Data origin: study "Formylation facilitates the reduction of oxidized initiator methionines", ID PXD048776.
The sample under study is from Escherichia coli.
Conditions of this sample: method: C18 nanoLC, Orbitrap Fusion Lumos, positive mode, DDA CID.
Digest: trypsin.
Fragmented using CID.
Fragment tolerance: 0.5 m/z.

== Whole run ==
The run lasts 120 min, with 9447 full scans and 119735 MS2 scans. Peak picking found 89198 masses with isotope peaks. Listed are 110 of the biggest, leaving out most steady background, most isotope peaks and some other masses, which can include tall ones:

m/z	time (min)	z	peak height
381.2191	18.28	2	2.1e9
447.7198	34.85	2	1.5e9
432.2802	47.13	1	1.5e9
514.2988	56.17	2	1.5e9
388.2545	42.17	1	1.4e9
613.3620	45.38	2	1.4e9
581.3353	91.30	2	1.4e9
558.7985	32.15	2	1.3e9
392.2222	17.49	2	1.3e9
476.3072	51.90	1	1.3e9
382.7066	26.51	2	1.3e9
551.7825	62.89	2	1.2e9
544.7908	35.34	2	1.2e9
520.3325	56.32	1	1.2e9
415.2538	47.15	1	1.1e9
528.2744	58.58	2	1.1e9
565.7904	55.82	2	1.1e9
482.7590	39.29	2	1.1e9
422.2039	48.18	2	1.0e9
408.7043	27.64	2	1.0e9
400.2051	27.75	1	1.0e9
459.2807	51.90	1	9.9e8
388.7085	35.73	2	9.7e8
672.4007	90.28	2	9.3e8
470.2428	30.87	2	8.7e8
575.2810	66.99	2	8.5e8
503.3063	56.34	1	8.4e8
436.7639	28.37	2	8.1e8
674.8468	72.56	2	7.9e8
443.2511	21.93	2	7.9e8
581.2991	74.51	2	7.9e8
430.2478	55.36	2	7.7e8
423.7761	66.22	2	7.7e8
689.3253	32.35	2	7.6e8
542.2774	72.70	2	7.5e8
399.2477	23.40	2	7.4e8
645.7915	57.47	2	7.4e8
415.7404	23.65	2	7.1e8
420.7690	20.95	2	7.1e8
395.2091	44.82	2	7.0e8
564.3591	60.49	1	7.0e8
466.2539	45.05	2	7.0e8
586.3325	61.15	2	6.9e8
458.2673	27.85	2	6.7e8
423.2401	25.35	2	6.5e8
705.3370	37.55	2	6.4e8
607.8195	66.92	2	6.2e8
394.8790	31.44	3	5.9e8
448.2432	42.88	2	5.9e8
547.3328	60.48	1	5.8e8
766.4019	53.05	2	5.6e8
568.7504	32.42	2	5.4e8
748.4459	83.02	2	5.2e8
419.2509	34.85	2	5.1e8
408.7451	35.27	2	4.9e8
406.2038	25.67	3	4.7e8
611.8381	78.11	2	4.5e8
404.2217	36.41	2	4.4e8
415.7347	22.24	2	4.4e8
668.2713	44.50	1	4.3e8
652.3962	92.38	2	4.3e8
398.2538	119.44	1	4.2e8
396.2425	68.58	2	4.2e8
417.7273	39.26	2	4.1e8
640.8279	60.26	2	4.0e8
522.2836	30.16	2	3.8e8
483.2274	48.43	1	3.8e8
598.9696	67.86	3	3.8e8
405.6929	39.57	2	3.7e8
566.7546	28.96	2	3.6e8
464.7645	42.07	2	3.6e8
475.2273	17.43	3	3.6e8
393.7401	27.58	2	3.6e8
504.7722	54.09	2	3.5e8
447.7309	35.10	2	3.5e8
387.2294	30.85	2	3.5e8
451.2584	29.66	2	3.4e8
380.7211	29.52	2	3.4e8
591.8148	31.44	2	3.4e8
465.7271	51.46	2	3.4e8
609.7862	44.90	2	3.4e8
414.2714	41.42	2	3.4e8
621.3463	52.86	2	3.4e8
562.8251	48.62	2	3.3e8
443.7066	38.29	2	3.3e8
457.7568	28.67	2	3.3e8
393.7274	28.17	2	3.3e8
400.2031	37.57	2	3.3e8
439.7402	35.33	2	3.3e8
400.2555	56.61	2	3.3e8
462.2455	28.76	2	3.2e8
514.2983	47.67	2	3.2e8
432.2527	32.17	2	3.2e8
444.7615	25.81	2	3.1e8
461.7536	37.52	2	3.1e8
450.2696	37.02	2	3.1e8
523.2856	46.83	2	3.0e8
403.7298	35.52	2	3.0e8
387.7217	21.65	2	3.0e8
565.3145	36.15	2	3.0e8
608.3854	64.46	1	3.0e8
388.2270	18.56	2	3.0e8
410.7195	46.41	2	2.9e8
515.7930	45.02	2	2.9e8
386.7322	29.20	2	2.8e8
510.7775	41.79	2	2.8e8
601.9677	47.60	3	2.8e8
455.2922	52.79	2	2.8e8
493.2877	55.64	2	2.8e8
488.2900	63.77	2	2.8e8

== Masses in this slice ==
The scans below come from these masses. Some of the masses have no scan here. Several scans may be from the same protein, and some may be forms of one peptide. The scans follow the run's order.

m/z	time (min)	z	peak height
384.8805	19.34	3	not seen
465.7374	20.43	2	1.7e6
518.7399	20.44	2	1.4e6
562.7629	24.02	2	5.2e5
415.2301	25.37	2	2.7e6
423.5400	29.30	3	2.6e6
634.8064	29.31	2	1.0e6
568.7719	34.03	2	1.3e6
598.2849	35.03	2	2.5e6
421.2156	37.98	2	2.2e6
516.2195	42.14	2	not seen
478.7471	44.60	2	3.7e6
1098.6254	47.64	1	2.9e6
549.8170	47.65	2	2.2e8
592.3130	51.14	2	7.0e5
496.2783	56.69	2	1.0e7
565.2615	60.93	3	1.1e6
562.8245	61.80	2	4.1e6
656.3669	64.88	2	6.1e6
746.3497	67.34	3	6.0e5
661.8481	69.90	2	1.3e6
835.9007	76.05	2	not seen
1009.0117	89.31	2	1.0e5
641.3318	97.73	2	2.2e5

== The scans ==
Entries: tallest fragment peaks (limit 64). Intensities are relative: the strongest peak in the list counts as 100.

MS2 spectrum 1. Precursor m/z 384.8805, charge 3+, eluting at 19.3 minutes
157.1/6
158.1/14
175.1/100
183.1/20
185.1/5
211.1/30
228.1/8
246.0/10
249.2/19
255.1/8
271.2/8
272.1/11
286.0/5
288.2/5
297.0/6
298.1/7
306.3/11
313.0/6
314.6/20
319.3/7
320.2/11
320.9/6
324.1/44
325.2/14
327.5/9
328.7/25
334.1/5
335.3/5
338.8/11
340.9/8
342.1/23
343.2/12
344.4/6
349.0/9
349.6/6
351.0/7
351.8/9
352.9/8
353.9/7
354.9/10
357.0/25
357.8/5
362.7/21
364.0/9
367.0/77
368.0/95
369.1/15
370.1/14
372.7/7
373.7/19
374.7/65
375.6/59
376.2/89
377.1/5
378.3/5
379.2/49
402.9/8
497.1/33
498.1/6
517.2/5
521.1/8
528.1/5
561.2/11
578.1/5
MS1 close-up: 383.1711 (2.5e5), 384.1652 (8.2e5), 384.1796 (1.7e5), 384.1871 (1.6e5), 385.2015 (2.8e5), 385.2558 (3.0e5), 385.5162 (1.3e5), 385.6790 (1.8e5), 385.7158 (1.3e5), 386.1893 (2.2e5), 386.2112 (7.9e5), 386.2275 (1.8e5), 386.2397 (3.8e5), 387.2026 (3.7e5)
Suggested sequence: KLHNYPQPR - 95%
Source protein: Acyl-coenzyme A dehydrogenase (fadE, Q8X7R2)
Interpreted peaks: {"y1 +R": 175.1, "y2 +P": 272.1, "y4 +PQ": 497.1, "y4++": 249.2, "b5++": 328.7, "y1-H2O": 157.1, "y1-NH3": 158.1, "y2-NH3": 255.1, "y4 M+1": 498.1}

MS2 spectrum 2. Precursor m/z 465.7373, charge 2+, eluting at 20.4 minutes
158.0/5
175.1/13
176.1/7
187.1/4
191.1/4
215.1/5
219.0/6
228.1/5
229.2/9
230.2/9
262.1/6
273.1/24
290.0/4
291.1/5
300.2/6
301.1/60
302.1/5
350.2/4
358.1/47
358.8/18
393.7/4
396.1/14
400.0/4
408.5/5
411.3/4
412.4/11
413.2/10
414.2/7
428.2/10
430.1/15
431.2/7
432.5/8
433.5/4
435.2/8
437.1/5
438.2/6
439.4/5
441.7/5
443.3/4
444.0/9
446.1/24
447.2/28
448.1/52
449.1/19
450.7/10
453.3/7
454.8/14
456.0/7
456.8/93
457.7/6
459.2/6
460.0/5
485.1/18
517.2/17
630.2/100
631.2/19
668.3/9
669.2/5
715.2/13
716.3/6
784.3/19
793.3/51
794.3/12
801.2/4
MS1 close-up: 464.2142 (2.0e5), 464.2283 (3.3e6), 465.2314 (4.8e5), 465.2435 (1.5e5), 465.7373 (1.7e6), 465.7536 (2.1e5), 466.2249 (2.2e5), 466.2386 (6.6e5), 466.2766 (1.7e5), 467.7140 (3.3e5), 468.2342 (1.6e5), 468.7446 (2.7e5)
Suggested sequence: HYLAPSDK - 99%
Source protein: Acyl-coenzyme A dehydrogenase (fadE, Q8X7R2)
Interpreted peaks: {"y2 +DK": 262.1, "y4 +PS": 446.1, "y5 +A": 517.2, "y6 +L": 630.2, "y7 +Y": 793.3, "b2 +HY": 301.1, "b3 +L": 414.2, "b4 +A": 485.1, "b6 +PS": 669.2, "b7 +D": 784.3, "b3-H2O": 396.1, "a2": 273.1, "prec-H2O++": 456.8, "y6 M+1": 631.2, "y7 M+1": 794.3}

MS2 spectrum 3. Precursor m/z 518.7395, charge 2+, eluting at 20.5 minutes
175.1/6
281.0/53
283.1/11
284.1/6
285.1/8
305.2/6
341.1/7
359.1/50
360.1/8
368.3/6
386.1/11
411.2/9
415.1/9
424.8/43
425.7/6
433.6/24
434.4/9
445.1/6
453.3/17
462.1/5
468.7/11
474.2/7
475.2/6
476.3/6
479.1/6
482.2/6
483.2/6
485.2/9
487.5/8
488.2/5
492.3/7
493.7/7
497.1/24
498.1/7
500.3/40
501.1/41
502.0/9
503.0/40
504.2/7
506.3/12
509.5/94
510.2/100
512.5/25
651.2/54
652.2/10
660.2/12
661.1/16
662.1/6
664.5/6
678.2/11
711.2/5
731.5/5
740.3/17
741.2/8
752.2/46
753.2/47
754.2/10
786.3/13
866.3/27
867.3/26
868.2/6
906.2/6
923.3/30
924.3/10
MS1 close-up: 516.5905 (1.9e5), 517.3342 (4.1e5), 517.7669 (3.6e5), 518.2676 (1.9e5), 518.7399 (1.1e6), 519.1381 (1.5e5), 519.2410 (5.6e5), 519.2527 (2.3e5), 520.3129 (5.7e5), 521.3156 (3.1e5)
Suggested sequence: IGNTEM[+31.9898]PSR - 90%
Source protein: Energy-dependent translational throttle protein EttA (ettA, P0A9W4)
Interpreted peaks: {"y1 +R": 175.1, "y3 +PS": 359.1, "y5 +EM[+31.9898]": 651.2, "y6 +T": 752.2, "y7 +N": 866.3, "y7++": 433.6, "y8 +G": 923.3, "y8++": 462.1, "b3 +IGN": 285.1, "b4 +T": 386.1, "b6 +EM[+31.9898]": 678.2, "y3-H2O": 341.1, "y8-NH3": 906.2, "y8-H2O++": 453.3, "b5-H2O": 497.1, "b6-H2O": 660.2, "b6-NH3": 661.1, "prec-H2O++": 509.5, "y3 M+1": 360.1, "y5 M+1": 652.2, "b6-NH3 M+1": 662.1, "y8 M+1": 924.3}

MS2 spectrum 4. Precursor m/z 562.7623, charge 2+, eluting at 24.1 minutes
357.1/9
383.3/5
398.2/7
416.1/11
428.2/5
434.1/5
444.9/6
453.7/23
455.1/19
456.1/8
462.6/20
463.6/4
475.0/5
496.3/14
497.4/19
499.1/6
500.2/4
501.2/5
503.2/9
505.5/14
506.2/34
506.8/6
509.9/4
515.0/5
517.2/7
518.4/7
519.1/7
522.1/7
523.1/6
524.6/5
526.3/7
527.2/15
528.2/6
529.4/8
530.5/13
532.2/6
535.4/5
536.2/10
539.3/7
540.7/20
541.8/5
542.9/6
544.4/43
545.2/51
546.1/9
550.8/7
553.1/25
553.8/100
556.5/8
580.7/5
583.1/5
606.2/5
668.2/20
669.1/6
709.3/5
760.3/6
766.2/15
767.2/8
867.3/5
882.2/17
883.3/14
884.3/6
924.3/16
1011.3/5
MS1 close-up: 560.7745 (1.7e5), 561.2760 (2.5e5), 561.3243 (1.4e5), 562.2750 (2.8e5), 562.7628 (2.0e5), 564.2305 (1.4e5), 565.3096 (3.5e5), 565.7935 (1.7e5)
Suggested sequence: ISGTGM[+15.9949]C[+57.0215]NIR - 95%
Source protein: Putative membrane protein IgaA homolog (yrfF, P45800)
Interpreted peaks: {"y5": 709.3, "y6 +G": 766.2, "y7 +T": 867.3, "y8 +G": 924.3, "y8++": 462.6, "y9 +S": 1011.3, "y9++": 506.2, "b5": 416.1, "b5-H2O": 398.2, "b6-H2O or y4-NH3": 545.2, "prec-H2O++": 553.8, "y6 M+1": 767.2}

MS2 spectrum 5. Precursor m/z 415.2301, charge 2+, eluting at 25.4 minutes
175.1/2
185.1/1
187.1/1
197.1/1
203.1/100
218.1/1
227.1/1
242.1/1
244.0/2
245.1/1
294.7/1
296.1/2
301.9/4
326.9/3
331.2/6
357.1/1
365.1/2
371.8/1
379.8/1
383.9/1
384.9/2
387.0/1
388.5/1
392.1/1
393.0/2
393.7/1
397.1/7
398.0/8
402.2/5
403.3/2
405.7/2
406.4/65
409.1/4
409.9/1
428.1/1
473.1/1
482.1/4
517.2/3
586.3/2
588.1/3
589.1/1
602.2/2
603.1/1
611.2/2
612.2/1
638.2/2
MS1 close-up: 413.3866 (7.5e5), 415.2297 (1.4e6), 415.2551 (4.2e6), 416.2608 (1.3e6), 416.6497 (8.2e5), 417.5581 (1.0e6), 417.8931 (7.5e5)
Suggested sequence: QLADAGVR - 98%
Source protein: Putative membrane protein IgaA homolog (yrfF, P45800)
Interpreted peaks: {"y3 +GVR": 331.2, "y4 +A": 402.2, "y5 +D": 517.2, "y6 +A": 588.1, "b5-NH3": 482.1, "prec-H2O++": 406.4, "y6 M+1": 589.1}

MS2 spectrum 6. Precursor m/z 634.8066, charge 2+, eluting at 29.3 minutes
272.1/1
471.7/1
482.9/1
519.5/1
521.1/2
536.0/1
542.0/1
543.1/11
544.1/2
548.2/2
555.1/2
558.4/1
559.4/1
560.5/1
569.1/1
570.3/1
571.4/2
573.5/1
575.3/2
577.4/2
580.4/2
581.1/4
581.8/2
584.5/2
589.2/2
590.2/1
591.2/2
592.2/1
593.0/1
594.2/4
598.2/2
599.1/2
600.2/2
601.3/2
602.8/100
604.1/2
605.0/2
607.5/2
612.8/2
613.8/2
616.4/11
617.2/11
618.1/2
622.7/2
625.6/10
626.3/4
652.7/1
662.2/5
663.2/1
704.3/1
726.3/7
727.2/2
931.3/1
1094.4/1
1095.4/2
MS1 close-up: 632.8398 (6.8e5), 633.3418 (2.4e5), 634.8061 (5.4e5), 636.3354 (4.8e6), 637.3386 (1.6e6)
Suggested sequence: RDVGDM[+15.9949]QLYR - 90%
Source protein: ATP-dependent RNA helicase DeaD (deaD, Q8XA87)
Interpreted peaks: {"y5": 726.3, "b5": 543.1, "a6": 662.2, "prec-H2O++": 625.6, "b5 M+1": 544.1, "y5 M+1": 727.2}

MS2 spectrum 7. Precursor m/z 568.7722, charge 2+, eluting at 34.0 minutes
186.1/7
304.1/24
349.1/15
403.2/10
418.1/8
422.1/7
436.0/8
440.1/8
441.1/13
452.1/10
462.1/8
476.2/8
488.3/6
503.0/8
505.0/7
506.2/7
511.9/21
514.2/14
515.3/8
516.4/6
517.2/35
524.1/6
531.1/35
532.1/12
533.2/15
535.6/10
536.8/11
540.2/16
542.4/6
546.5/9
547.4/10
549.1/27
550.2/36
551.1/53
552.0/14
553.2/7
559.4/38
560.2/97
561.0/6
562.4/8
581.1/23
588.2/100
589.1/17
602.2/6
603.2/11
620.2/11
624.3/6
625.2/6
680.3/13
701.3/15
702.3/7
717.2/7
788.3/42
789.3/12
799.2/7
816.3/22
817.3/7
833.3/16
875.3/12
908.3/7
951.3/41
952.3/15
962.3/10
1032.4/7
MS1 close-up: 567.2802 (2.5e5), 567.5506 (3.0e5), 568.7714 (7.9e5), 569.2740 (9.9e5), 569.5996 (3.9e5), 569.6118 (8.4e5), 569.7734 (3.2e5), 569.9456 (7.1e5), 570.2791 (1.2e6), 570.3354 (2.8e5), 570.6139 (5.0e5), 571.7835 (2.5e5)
Suggested sequence: NAM[+31.9898]SIANVER - 90%
Source protein: Tellurite methyltransferase (tehB, P25397)
Interpreted peaks: {"y2 +ER": 304.1, "y3 +V": 403.2, "y4 +N": 517.2, "y5 +A": 588.2, "y6 +I": 701.3, "y7 +S": 788.3, "y8 +M[+31.9898]": 951.3, "y8++": 476.2, "y9++ +A": 511.9, "b2 +NA": 186.1, "b3 +M[+31.9898]": 349.1, "b4 +S": 436.0, "b5 +I": 549.1, "b6 +A": 620.2, "b8 +NV": 833.3, "b9 +E": 962.3, "b4-H2O": 418.1, "b5-H2O": 531.1, "b6-H2O": 602.2, "b6-NH3": 603.2, "b7-NH3": 717.2, "b8-NH3": 816.3, "prec-H2O++": 559.4, "y5 M+1": 589.1, "y6 M+1": 702.3, "y7 M+1": 789.3, "b8-NH3 M+1": 817.3, "y8 M+1": 952.3}

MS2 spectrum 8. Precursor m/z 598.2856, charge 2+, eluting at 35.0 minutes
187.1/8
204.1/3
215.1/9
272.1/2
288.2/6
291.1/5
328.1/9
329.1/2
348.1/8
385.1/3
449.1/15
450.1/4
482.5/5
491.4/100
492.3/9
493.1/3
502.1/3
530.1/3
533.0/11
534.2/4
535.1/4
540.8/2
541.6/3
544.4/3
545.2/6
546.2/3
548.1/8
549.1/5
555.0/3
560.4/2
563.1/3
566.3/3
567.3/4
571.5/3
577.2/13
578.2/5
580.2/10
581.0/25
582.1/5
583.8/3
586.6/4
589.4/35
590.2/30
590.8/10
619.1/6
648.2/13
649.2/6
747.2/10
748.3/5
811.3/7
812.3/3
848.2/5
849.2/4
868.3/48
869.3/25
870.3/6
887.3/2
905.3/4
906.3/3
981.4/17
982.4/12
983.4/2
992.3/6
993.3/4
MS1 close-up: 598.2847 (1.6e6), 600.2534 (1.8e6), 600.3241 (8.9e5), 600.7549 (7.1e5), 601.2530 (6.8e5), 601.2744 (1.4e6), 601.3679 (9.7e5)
Suggested sequence: DVLGM[+31.9898]AQTGSGK - 90%
Source protein: ATP-dependent RNA helicase DeaD (deaD, Q8XA87)
Interpreted peaks: {"y2 +GK": 204.1, "y3 +S": 291.1, "y4 +G": 348.1, "y5 +T": 449.1, "y6 +Q": 577.2, "y7 +A": 648.2, "y8 +M[+31.9898]": 811.3, "y9 +G": 868.3, "y10 +L": 981.4, "y10++": 491.4, "b2 +DV": 215.1, "b3 +L": 328.1, "b4 +G": 385.1, "b5 +M[+31.9898]": 548.1, "b6 +A": 619.1, "b7 +Q": 747.2, "b8 +T": 848.2, "b9 +G": 905.3, "b10 +S": 992.3, "b5-H2O": 530.1, "b9-H2O": 887.3, "prec-H2O++": 589.4, "y5 M+1": 450.1, "y6 M+1": 578.2, "y7 M+1": 649.2, "b7 M+1": 748.3, "y8 M+1": 812.3, "y9 M+1": 869.3, "b9 M+1": 906.3, "y10 M+1": 982.4, "b10 M+1": 993.3}

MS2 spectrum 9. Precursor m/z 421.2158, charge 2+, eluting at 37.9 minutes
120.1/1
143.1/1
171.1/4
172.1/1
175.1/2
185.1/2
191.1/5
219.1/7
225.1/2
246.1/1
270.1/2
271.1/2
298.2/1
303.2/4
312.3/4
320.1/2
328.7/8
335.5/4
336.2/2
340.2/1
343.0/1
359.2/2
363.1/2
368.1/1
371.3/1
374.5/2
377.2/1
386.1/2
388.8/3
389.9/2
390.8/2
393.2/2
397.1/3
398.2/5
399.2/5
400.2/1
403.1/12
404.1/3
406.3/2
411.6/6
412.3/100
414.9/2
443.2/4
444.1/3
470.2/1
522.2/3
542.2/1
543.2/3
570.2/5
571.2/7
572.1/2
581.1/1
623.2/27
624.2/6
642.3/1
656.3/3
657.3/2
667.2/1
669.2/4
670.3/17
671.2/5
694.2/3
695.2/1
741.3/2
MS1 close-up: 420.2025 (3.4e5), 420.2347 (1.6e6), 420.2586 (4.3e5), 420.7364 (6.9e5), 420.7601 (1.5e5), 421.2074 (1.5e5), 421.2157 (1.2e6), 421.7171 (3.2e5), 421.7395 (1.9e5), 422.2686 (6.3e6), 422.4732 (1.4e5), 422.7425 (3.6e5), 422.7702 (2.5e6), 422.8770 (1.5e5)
Suggested sequence: FATM[+31.9898]LAR - 90%
Source protein: Tellurite methyltransferase (tehB, P25397)
Interpreted peaks: {"y1 +R": 175.1, "y4 +M[+31.9898]LA": 522.2, "y5 +T": 623.2, "y5++": 312.3, "y6 +A": 694.2, "b2 +FA": 219.1, "a2": 191.1, "prec-H2O++": 412.3, "y5 M+1": 624.2, "y6 M+1": 695.2}

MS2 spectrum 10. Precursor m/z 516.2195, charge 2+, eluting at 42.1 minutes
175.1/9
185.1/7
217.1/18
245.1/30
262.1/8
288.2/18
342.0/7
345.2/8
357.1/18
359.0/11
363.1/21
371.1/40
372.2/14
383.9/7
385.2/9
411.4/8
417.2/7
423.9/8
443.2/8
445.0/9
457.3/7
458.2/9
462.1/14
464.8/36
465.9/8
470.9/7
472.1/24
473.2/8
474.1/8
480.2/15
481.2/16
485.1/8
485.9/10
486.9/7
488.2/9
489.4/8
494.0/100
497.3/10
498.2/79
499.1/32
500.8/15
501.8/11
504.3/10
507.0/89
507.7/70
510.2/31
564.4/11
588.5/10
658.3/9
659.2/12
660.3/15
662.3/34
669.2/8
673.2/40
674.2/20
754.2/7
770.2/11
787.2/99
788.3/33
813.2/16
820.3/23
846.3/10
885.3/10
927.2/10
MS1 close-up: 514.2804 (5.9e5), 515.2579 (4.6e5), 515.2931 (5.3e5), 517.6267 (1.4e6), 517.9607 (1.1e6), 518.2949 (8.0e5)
Suggested sequence: DENYFTDK - 99%
Source protein: Tellurite methyltransferase (tehB, P25397)
Interpreted peaks: {"y2 +DK": 262.1, "y3 +T": 363.1, "y4 +F": 510.2, "y5 +Y": 673.2, "y6 +N": 787.2, "b2 +DE": 245.1, "b3 +N": 359.0, "b5 +YF": 669.2, "b6 +T": 770.2, "b7 +D": 885.3, "b3-NH3": 342.0, "a2": 217.1, "prec-H2O++": 507.0, "y5 M+1": 674.2, "y6 M+1": 788.3}

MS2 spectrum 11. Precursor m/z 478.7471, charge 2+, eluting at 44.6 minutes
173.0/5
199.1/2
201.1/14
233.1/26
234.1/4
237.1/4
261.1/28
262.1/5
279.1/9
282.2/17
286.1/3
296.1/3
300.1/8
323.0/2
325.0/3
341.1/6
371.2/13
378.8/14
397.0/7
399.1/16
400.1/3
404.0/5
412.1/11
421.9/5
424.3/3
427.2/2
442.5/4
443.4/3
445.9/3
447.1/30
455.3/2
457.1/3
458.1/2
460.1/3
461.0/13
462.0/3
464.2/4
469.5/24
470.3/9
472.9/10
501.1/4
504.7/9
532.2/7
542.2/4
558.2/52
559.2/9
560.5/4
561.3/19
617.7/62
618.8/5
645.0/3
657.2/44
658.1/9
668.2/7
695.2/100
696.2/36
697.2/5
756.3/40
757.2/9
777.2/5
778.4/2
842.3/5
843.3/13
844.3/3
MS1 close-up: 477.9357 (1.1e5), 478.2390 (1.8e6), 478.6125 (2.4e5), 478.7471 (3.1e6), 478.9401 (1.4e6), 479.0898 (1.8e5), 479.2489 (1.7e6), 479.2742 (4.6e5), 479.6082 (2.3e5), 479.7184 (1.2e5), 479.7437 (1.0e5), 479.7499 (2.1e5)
Suggested sequence: ISVVGM[+31.9898]YR - 85%; or other - 15%
Source protein: Uracil phosphoribosyltransferase (upp, P0A8F2)
Interpreted peaks: {"y3 +M[+31.9898]YR": 501.1, "y4 +G": 558.2, "y5 +V": 657.2, "y6 +V": 756.3, "y6++": 378.8, "y7 +S": 843.3, "b2 +IS": 201.1, "b3 +V": 300.1, "b4 +V": 399.1, "b3-H2O": 282.2, "a2": 173.0, "a4": 371.2, "prec-H2O++": 469.5, "b4 M+1": 400.1, "y4 M+1": 559.2, "y5 M+1": 658.1, "y6 M+1": 757.2, "y7 M+1": 844.3}

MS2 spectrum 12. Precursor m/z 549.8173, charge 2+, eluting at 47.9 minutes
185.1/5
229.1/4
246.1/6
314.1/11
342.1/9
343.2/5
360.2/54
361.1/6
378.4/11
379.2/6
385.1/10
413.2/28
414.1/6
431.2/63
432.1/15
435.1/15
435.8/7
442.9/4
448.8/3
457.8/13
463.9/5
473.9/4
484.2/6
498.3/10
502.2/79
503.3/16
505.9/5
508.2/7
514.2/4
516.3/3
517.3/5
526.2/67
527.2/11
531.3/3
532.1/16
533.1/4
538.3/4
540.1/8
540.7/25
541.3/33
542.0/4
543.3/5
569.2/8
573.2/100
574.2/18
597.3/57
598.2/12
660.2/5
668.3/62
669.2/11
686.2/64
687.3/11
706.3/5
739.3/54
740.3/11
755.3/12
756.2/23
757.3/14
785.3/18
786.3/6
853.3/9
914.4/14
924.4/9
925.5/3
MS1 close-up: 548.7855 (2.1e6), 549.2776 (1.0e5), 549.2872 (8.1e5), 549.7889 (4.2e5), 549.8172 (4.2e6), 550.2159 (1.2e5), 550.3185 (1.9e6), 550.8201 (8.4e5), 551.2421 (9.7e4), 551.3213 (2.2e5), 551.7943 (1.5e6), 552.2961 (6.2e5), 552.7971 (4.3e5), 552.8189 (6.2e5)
Suggested sequence: LAEVLAAANAR - 99%
Source protein: Large ribosomal subunit protein bL9 (rplI, P0A7R3)
Interpreted peaks: {"y2 +AR": 246.1, "y3 +N": 360.2, "y4 +A": 431.2, "y5 +A": 502.2, "y6 +A": 573.2, "y7 +L": 686.2, "y8 +V": 785.3, "y9 +E": 914.4, "y9++": 457.8, "b2 +LA": 185.1, "b3 +E": 314.1, "b4 +V": 413.2, "b5 +L": 526.2, "b6 +A": 597.3, "b7 +A": 668.3, "b8 +A": 739.3, "b9 +N": 853.3, "b10 +A": 924.4, "y2-NH3": 229.1, "y3-H2O": 342.1, "b5-H2O": 508.2, "a4": 385.1, "a5": 498.3, "a6": 569.2, "prec-H2O++": 540.7, "y3 M+1": 361.1, "y4 M+1": 432.1, "y5 M+1": 503.3, "b5 M+1": 527.2, "y6 M+1": 574.2, "b6 M+1": 598.2, "b7 M+1": 669.2, "y7 M+1": 687.3, "b8 M+1": 740.3, "y8 M+1": 786.3, "b10 M+1": 925.5}

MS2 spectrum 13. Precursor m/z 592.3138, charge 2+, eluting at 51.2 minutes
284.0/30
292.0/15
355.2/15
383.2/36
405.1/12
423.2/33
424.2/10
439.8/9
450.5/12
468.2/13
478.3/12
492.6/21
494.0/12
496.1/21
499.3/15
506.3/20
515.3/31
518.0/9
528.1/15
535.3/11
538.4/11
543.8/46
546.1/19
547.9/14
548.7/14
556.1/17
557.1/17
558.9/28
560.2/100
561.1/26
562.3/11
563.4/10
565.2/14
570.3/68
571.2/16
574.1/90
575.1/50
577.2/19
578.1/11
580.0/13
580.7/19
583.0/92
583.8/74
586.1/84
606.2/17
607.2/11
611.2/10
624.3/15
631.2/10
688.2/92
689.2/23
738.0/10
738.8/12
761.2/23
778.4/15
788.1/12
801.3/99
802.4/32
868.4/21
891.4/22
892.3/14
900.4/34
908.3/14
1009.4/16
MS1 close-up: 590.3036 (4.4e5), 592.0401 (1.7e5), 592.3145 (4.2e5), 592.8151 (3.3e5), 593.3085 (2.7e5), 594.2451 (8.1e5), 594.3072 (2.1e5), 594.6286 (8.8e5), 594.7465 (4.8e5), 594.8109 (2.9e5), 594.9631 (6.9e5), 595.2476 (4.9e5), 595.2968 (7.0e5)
Suggested sequence: PGEVLQHFTR - 99%
Source protein: ATP-dependent RNA helicase DeaD (deaD, Q8XA87)
Interpreted peaks: {"y3 +FTR": 423.2, "y4 +H": 560.2, "y5 +Q": 688.2, "y6 +L": 801.3, "y7 +V": 900.4, "y8++ +E": 515.3, "y9++ +G": 543.8, "b3 +PGE": 284.0, "b4 +V": 383.2, "b5 +L": 496.1, "b6 +Q": 624.3, "b7 +H": 761.2, "b8 +F": 908.3, "b9 +T": 1009.4, "b5-H2O": 478.3, "b6-H2O": 606.2, "b8-NH3": 891.4, "a4": 355.2, "prec-H2O++": 583.0, "y3 M+1": 424.2, "y4 M+1": 561.1, "y5 M+1": 689.2, "y6 M+1": 802.4, "b8-NH3 M+1": 892.3}

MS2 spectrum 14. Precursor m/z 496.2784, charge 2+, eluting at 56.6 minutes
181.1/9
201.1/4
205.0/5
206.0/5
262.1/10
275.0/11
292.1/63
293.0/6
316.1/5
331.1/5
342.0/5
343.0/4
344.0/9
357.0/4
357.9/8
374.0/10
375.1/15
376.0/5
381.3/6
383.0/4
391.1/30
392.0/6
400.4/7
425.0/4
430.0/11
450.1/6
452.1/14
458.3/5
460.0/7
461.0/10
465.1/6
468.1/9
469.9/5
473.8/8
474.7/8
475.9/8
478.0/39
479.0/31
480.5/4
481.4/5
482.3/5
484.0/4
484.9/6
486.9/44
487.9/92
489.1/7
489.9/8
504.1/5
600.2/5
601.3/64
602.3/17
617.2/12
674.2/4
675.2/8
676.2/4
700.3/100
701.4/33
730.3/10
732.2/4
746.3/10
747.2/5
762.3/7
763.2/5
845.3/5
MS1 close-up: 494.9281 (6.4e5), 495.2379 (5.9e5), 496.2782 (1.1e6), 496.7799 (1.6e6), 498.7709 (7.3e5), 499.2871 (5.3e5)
Suggested sequence: M[+31.9898]QVILLDK - 85%; or other - 15%
Source protein: Large ribosomal subunit protein bL9 (rplI, P0A7R3)
Interpreted peaks: {"y2 +DK": 262.1, "y3 +L": 375.1, "y5 +IL": 601.3, "y6 +V": 700.3, "b2 +M[+31.9898]Q": 292.1, "b3 +V": 391.1, "b4 +I": 504.1, "b5 +L": 617.2, "b6 +L": 730.3, "b7 +D": 845.3, "b2-NH3": 275.0, "b3-NH3": 374.0, "b5-NH3": 600.2, "prec-H2O++": 486.9, "y3 M+1": 376.0, "b3 M+1": 392.0, "y5 M+1": 602.3, "y6 M+1": 701.4}

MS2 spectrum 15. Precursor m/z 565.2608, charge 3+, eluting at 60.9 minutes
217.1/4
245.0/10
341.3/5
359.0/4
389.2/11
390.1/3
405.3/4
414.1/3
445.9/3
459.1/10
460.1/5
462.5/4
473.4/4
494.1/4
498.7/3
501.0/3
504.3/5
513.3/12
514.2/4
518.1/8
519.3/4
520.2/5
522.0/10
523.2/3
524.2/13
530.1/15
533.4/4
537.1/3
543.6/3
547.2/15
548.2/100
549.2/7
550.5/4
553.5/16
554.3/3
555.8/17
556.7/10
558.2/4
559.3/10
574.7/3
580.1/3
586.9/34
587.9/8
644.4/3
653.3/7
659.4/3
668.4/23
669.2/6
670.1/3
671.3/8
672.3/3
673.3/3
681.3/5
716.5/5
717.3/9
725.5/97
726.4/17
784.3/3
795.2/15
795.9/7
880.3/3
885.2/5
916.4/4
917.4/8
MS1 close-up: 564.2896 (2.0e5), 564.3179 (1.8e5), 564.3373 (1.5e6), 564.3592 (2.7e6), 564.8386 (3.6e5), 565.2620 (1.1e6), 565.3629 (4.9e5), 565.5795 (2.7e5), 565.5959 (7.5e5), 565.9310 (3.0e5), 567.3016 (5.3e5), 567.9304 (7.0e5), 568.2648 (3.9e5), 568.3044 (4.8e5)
Against scan 10, the neutral mass is about 662.34 Da heavier. Shared peaks include scan 10's b2, b3 and b7.
Suggested sequence: DENYFTDKYELTR - 99%
Source protein: Tellurite methyltransferase (tehB, P25397)
Interpreted peaks: {"y3 +LTR": 389.2, "y4 +E": 518.1, "y5 +Y": 681.3, "y6++ +K": 405.3, "y8++ +TD": 513.3, "y9++ +F": 586.9, "y10++ +Y": 668.4, "y11++ +N": 725.5, "b2 +DE": 245.0, "b3 +N": 359.0, "b4 +Y": 522.0, "b7 +FTD": 885.2, "b10++ +KYE": 653.3, "prec-H2O+++": 559.3, "y3 M+1": 390.1, "y4 M+1": 519.3, "b4 M+1": 523.2}

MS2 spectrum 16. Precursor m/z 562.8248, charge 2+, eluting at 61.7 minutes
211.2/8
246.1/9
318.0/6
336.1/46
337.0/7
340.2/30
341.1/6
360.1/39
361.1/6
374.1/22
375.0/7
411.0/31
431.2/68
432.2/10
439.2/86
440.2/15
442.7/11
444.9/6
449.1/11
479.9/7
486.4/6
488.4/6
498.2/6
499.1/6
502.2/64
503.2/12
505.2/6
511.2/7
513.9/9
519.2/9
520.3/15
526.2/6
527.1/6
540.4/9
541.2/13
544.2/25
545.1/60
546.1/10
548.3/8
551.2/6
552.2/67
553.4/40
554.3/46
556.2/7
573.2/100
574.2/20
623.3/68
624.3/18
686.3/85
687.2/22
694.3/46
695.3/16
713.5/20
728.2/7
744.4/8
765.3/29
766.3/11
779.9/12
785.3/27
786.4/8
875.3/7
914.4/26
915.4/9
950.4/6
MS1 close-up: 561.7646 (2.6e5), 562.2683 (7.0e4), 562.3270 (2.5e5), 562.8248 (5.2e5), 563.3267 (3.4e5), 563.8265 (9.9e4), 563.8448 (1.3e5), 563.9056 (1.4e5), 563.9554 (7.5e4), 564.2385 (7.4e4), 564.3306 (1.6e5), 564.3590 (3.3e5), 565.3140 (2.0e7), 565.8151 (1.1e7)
Against scan 12, this peptide measures about 26.01 Da heavier. Shared peaks include that scan's y2, y3, y4, y5, y6, y7, y8 and y9. Shifted by that mass: that scan's b2 to 211.2, b3 to 340.2, b4 to 439.2, b5 to 552.2, b6 to 623.3.
Suggested sequence: [+26.0157]-LAEVLAAANAR - 90%
Source protein: Large ribosomal subunit protein bL9 (rplI, P0A7R3)
Interpreted peaks: {"y2 +AR": 246.1, "y3 +N": 360.1, "y4 +A": 431.2, "y5 +A": 502.2, "y6 +A": 573.2, "y7 +L": 686.3, "y8 +V": 785.3, "y9 +E": 914.4, "b2 +[+26.0157]-LA": 211.2, "b3 +E": 340.2, "b4 +V": 439.2, "b5 +L": 552.2, "b6 +A": 623.3, "b7 +A": 694.3, "b8 +A": 765.3, "b10 +NA": 950.4, "y6-NH3": 556.2, "prec-H2O++": 554.3, "y3 M+1": 361.1, "y4 M+1": 432.2, "b4 M+1": 440.2, "y5 M+1": 503.2, "y6 M+1": 574.2, "b6 M+1": 624.3, "y7 M+1": 687.2, "b7 M+1": 695.3, "b8 M+1": 766.3, "y8 M+1": 786.4, "y9 M+1": 915.4}

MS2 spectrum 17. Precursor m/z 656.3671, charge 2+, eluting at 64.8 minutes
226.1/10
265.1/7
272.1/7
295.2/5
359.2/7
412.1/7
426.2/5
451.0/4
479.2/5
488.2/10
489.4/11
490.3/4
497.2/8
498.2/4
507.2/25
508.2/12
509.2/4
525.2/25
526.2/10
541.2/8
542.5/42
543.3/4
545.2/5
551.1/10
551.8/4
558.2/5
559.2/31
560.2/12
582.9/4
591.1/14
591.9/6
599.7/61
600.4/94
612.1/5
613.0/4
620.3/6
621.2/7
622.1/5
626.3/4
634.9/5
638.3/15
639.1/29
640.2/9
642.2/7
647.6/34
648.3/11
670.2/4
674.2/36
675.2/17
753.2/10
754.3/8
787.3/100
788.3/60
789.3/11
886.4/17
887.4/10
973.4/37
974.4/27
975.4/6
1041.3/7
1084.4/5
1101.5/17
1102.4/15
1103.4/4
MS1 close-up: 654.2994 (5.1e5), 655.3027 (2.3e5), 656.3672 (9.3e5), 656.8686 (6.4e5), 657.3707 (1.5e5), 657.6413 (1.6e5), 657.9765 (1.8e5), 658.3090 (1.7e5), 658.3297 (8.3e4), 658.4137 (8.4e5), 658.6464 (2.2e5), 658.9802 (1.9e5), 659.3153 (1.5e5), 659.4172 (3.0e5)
Suggested sequence: LPQSVLDAEIAR - 99%
Source protein: NAD-dependent dihydropyrimidine dehydrogenase subunit PreT (preT, P76440)
Interpreted peaks: {"y3 +IAR": 359.2, "y4 +E": 488.2, "y5 +A": 559.2, "y6 +D": 674.2, "y7 +L": 787.3, "y8 +V": 886.4, "y9 +S": 973.4, "y10 +Q": 1101.5, "y10++": 551.1, "y11++ +P": 599.7, "b4": 426.2, "b5 +V": 525.2, "b6 +L": 638.3, "b7 +D": 753.2, "y5-H2O": 541.2, "y10-NH3": 1084.4, "b5-H2O": 507.2, "b6-H2O": 620.3, "b6-NH3": 621.2, "a5": 497.2, "prec-H2O++": 647.6, "prec-NH3++": 648.3, "b5 M+1": 526.2, "y5 M+1": 560.2, "y6 M+1": 675.2, "y7 M+1": 788.3, "y8 M+1": 887.4, "y9 M+1": 974.4, "y10 M+1": 1102.4}

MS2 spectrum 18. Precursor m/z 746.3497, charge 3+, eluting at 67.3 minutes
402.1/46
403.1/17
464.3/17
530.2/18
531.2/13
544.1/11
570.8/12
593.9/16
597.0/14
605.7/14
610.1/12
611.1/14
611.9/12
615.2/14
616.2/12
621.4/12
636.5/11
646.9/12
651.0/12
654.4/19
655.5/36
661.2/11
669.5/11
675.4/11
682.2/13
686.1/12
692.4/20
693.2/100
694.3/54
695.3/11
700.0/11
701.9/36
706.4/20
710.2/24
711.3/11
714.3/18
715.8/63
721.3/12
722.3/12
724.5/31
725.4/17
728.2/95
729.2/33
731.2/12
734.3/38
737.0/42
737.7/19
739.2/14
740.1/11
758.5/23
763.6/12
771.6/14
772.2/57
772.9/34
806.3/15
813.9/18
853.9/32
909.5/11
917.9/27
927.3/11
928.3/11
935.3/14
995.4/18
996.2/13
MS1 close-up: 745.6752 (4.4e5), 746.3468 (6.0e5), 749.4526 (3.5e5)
Suggested sequence: FVTDFEQQTGM[+15.9949]EIYQPGTK at M+2 - 65%; or FVTDFEQQ[+0.9840]TGM[+15.9949]EIYQPGTK at M+1 - 15%; or FVTDFEQ[+0.9840]QTGM[+15.9949]EIYQPGTK at M+1 - 10%
Source protein: NAD-dependent dihydropyrimidine dehydrogenase subunit PreT (preT, P76440)
Interpreted peaks for the first candidate: {"y4": 402.1, "y5 +Q": 530.2, "y6 +Y": 693.2, "y7 +I": 806.3, "y8 +E": 935.3, "b5": 610.1, "b6 +E": 739.2, "b8 +QQ": 995.4, "b11++ +TGM[+15.9949]": 651.0, "b12++ +E": 715.8, "b13++ +I": 772.2, "y4 M+1": 403.1, "y6 M+1": 694.3, "b8 M+1": 996.2}

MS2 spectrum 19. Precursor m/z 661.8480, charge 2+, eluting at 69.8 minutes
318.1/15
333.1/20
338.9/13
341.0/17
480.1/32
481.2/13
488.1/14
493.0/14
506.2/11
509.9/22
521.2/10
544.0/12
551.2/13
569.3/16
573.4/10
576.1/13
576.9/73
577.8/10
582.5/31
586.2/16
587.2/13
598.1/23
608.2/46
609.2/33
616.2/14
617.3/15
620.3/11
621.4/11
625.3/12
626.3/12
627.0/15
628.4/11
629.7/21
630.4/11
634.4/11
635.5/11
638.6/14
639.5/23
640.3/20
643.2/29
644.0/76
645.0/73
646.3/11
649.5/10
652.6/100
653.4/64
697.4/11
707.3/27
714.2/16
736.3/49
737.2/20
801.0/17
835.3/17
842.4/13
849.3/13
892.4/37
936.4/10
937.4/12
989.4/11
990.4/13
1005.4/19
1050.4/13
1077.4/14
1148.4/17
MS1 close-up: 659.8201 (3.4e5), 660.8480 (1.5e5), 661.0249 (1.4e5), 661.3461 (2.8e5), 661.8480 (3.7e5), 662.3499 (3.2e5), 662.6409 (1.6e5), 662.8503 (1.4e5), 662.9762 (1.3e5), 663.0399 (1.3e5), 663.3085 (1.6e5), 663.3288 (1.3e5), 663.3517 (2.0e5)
Suggested sequence: GIM[+15.9949]LGQSNFLAR - 99%
Source protein: Acyl-coenzyme A dehydrogenase (fadE, Q8X7R2)
Interpreted peaks: {"y4": 506.2, "y5 +N": 620.3, "y6 +S": 707.3, "y7 +Q": 835.3, "y8 +G": 892.4, "y9 +L": 1005.4, "y10++ +M[+15.9949]": 576.9, "b3 +GIM[+15.9949]": 318.1, "b5 +LG": 488.1, "b6 +Q": 616.2, "b10": 1077.4, "b11 +A": 1148.4, "b6-H2O": 598.1, "a9": 936.4, "prec-H2O++": 652.6}

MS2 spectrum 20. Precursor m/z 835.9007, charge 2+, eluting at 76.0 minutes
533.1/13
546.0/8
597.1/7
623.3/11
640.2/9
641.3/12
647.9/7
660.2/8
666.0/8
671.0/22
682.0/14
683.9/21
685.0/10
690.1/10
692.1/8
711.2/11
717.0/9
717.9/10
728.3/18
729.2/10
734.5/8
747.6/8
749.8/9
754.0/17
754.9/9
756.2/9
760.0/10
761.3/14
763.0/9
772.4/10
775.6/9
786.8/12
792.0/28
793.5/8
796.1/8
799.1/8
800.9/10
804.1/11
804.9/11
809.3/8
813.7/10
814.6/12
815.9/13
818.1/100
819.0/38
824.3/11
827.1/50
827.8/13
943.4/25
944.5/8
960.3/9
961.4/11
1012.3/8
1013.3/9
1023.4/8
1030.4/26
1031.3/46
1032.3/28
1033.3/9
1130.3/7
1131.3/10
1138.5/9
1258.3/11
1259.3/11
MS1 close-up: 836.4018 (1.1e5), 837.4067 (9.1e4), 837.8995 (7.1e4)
Suggested sequence: ELAVQVAEAM[+31.9898]TDFSK - 25%; or other - 75%
Source protein: ATP-dependent RNA helicase DeaD (deaD, Q8XA87), if the peptide is right
Interpreted peaks: {"y5": 597.1, "y8 +EAM[+31.9898]": 960.3, "y9 +A": 1031.3, "y10 +V": 1130.3, "b6": 640.2, "b7 +A": 711.2, "y8-NH3": 943.4, "b6-NH3": 623.3, "prec-H2O++": 827.1, "y8-NH3 M+1": 944.5, "y9 M+1": 1032.3}

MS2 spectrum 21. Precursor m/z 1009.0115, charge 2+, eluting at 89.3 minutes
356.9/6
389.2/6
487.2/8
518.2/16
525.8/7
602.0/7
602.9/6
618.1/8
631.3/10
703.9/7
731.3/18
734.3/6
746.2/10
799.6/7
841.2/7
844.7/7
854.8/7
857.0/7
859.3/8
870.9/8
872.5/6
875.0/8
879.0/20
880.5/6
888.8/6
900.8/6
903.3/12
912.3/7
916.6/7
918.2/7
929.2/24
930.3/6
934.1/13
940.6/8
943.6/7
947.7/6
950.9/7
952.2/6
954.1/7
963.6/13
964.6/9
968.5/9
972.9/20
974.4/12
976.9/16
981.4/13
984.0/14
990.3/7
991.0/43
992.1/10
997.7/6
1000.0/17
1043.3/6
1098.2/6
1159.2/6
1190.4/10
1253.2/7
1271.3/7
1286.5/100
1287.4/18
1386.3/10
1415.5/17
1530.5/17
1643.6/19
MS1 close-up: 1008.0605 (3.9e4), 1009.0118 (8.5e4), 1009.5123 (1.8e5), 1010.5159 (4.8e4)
Suggested sequence: M[+15.9949]LLLDEPTNDLDIETLR - 99%
Source protein: Energy-dependent translational throttle protein EttA (ettA, P0A9W4)
Interpreted peaks: {"y3 +TLR": 389.2, "y4 +E": 518.2, "y5 +I": 631.3, "y6 +D": 746.2, "y7 +L": 859.3, "y8 +D": 974.4, "y11 +PTN": 1286.5, "y12 +E": 1415.5, "y13 +D": 1530.5, "y14 +L": 1643.6, "y15++ +L": 879.0, "b4": 487.2, "b5 +D": 602.0, "b6 +E": 731.3, "b8 +PT": 929.2, "b9 +N": 1043.3, "b11 +DL": 1271.3, "b12 +D": 1386.3, "prec-H2O++": 1000.0, "b8 M+1": 930.3, "y11 M+1": 1287.4}

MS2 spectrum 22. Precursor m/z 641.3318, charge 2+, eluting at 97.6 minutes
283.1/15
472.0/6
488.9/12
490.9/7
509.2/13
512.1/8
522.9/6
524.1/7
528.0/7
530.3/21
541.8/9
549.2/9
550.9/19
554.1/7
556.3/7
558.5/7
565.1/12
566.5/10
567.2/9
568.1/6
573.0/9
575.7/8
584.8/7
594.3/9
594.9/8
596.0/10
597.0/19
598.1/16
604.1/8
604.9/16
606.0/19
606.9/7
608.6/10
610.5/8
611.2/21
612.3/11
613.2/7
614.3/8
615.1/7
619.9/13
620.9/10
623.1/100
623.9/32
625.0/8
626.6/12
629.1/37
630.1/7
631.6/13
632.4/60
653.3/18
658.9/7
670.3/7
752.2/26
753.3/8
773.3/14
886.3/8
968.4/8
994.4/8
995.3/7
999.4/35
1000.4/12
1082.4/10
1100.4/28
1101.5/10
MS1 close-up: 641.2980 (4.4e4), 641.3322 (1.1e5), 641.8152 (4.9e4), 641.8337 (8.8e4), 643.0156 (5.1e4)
Suggested sequence: ELASEVGSLLTY - 99%
Source protein: Uracil phosphoribosyltransferase (upp, P0A8F2)
Interpreted peaks: {"y2 +TY": 283.1, "y4 +LL": 509.2, "y6 +GS": 653.3, "y7 +V": 752.2, "y9 +SE": 968.4, "b5": 530.3, "b6 +V": 629.1, "b8 +GS": 773.3, "b9 +L": 886.3, "b10 +L": 999.4, "b11 +T": 1100.4, "b5-H2O": 512.1, "b6-H2O": 611.2, "b11-H2O": 1082.4, "prec-H2O++": 632.4, "b6-H2O M+1": 612.3, "b6 M+1": 630.1, "y7 M+1": 753.3, "b10 M+1": 1000.4, "b11 M+1": 1101.5}

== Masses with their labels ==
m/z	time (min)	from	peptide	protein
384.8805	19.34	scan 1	KLHNYPQPR	fadE
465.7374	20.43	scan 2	HYLAPSDK	fadE
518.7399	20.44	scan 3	IGNTEM[+31.9898]PSR	ettA
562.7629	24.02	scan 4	ISGTGM[+15.9949]C[+57.0215]NIR	yrfF
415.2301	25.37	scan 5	QLADAGVR	yrfF
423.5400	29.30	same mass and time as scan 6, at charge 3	RDVGDM[+15.9949]QLYR	deaD
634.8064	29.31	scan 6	RDVGDM[+15.9949]QLYR	deaD
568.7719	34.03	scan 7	NAM[+31.9898]SIANVER	tehB
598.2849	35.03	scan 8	DVLGM[+31.9898]AQTGSGK	deaD
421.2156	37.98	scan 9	FATM[+31.9898]LAR	tehB
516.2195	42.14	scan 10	DENYFTDK	tehB
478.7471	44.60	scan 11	ISVVGM[+31.9898]YR	upp
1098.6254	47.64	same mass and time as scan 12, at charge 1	LAEVLAAANAR	rplI
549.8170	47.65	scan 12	LAEVLAAANAR	rplI
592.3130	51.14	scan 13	PGEVLQHFTR	deaD
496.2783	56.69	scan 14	M[+31.9898]QVILLDK	rplI
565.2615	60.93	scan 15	DENYFTDKYELTR	tehB
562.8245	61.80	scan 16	[+26.0157]-LAEVLAAANAR	rplI
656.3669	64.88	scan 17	LPQSVLDAEIAR	preT
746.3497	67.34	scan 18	FVTDFEQQTGM[+15.9949]EIYQPGTK at M+2 (uncertain)	preT
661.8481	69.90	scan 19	GIM[+15.9949]LGQSNFLAR	fadE
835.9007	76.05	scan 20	ELAVQVAEAM[+31.9898]TDFSK (only a guess)	deaD, if the peptide is right
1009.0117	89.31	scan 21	M[+15.9949]LLLDEPTNDLDIETLR	ettA
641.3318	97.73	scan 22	ELASEVGSLLTY	upp

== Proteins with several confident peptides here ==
- Scans 1, 2 and 19: 3 peptides of Acyl-coenzyme A dehydrogenase (fadE, Q8X7R2). These scans cover residues 111-119, 474-485 and 682-689 of its 814 residues.
- Scans 3 and 21: 2 peptides of Energy-dependent translational throttle protein EttA (ettA, P0A9W4). These scans cover residues 417-425 and 465-481 of its 555 residues.
- Scans 4 and 5: 2 peptides of Putative membrane protein IgaA homolog (yrfF, P45800). These scans cover residues 384-391 and 398-407 of its 711 residues.
- Scans 6, 8 and 13: 3 peptides of ATP-dependent RNA helicase DeaD (deaD, Q8XA87). These scans cover residues 45-56, 481-490 and 538-547 of its 629 residues. Scan 20 may belong here too.
- Scans 7, 9, 10 and 15: 4 peptides of Tellurite methyltransferase (tehB, P25397). These scans cover residues 5-17, 61-70 and 189-195 of its 197 residues.
- Scans 11 and 22: 2 peptides of Uracil phosphoribosyltransferase (upp, P0A8F2). These scans cover residues 30-41 and 96-103 of its 208 residues.
- Scans 12, 14 and 16: 2 peptides of Large ribosomal subunit protein bL9 (rplI, P0A7R3). These scans cover residues 1-8 and 58-68 of its 149 residues.
- Scans 17 and 18: 2 peptides of NAD-dependent dihydropyrimidine dehydrogenase subunit PreT (preT, P76440). These scans cover residues 104-122 and 172-183 of its 412 residues.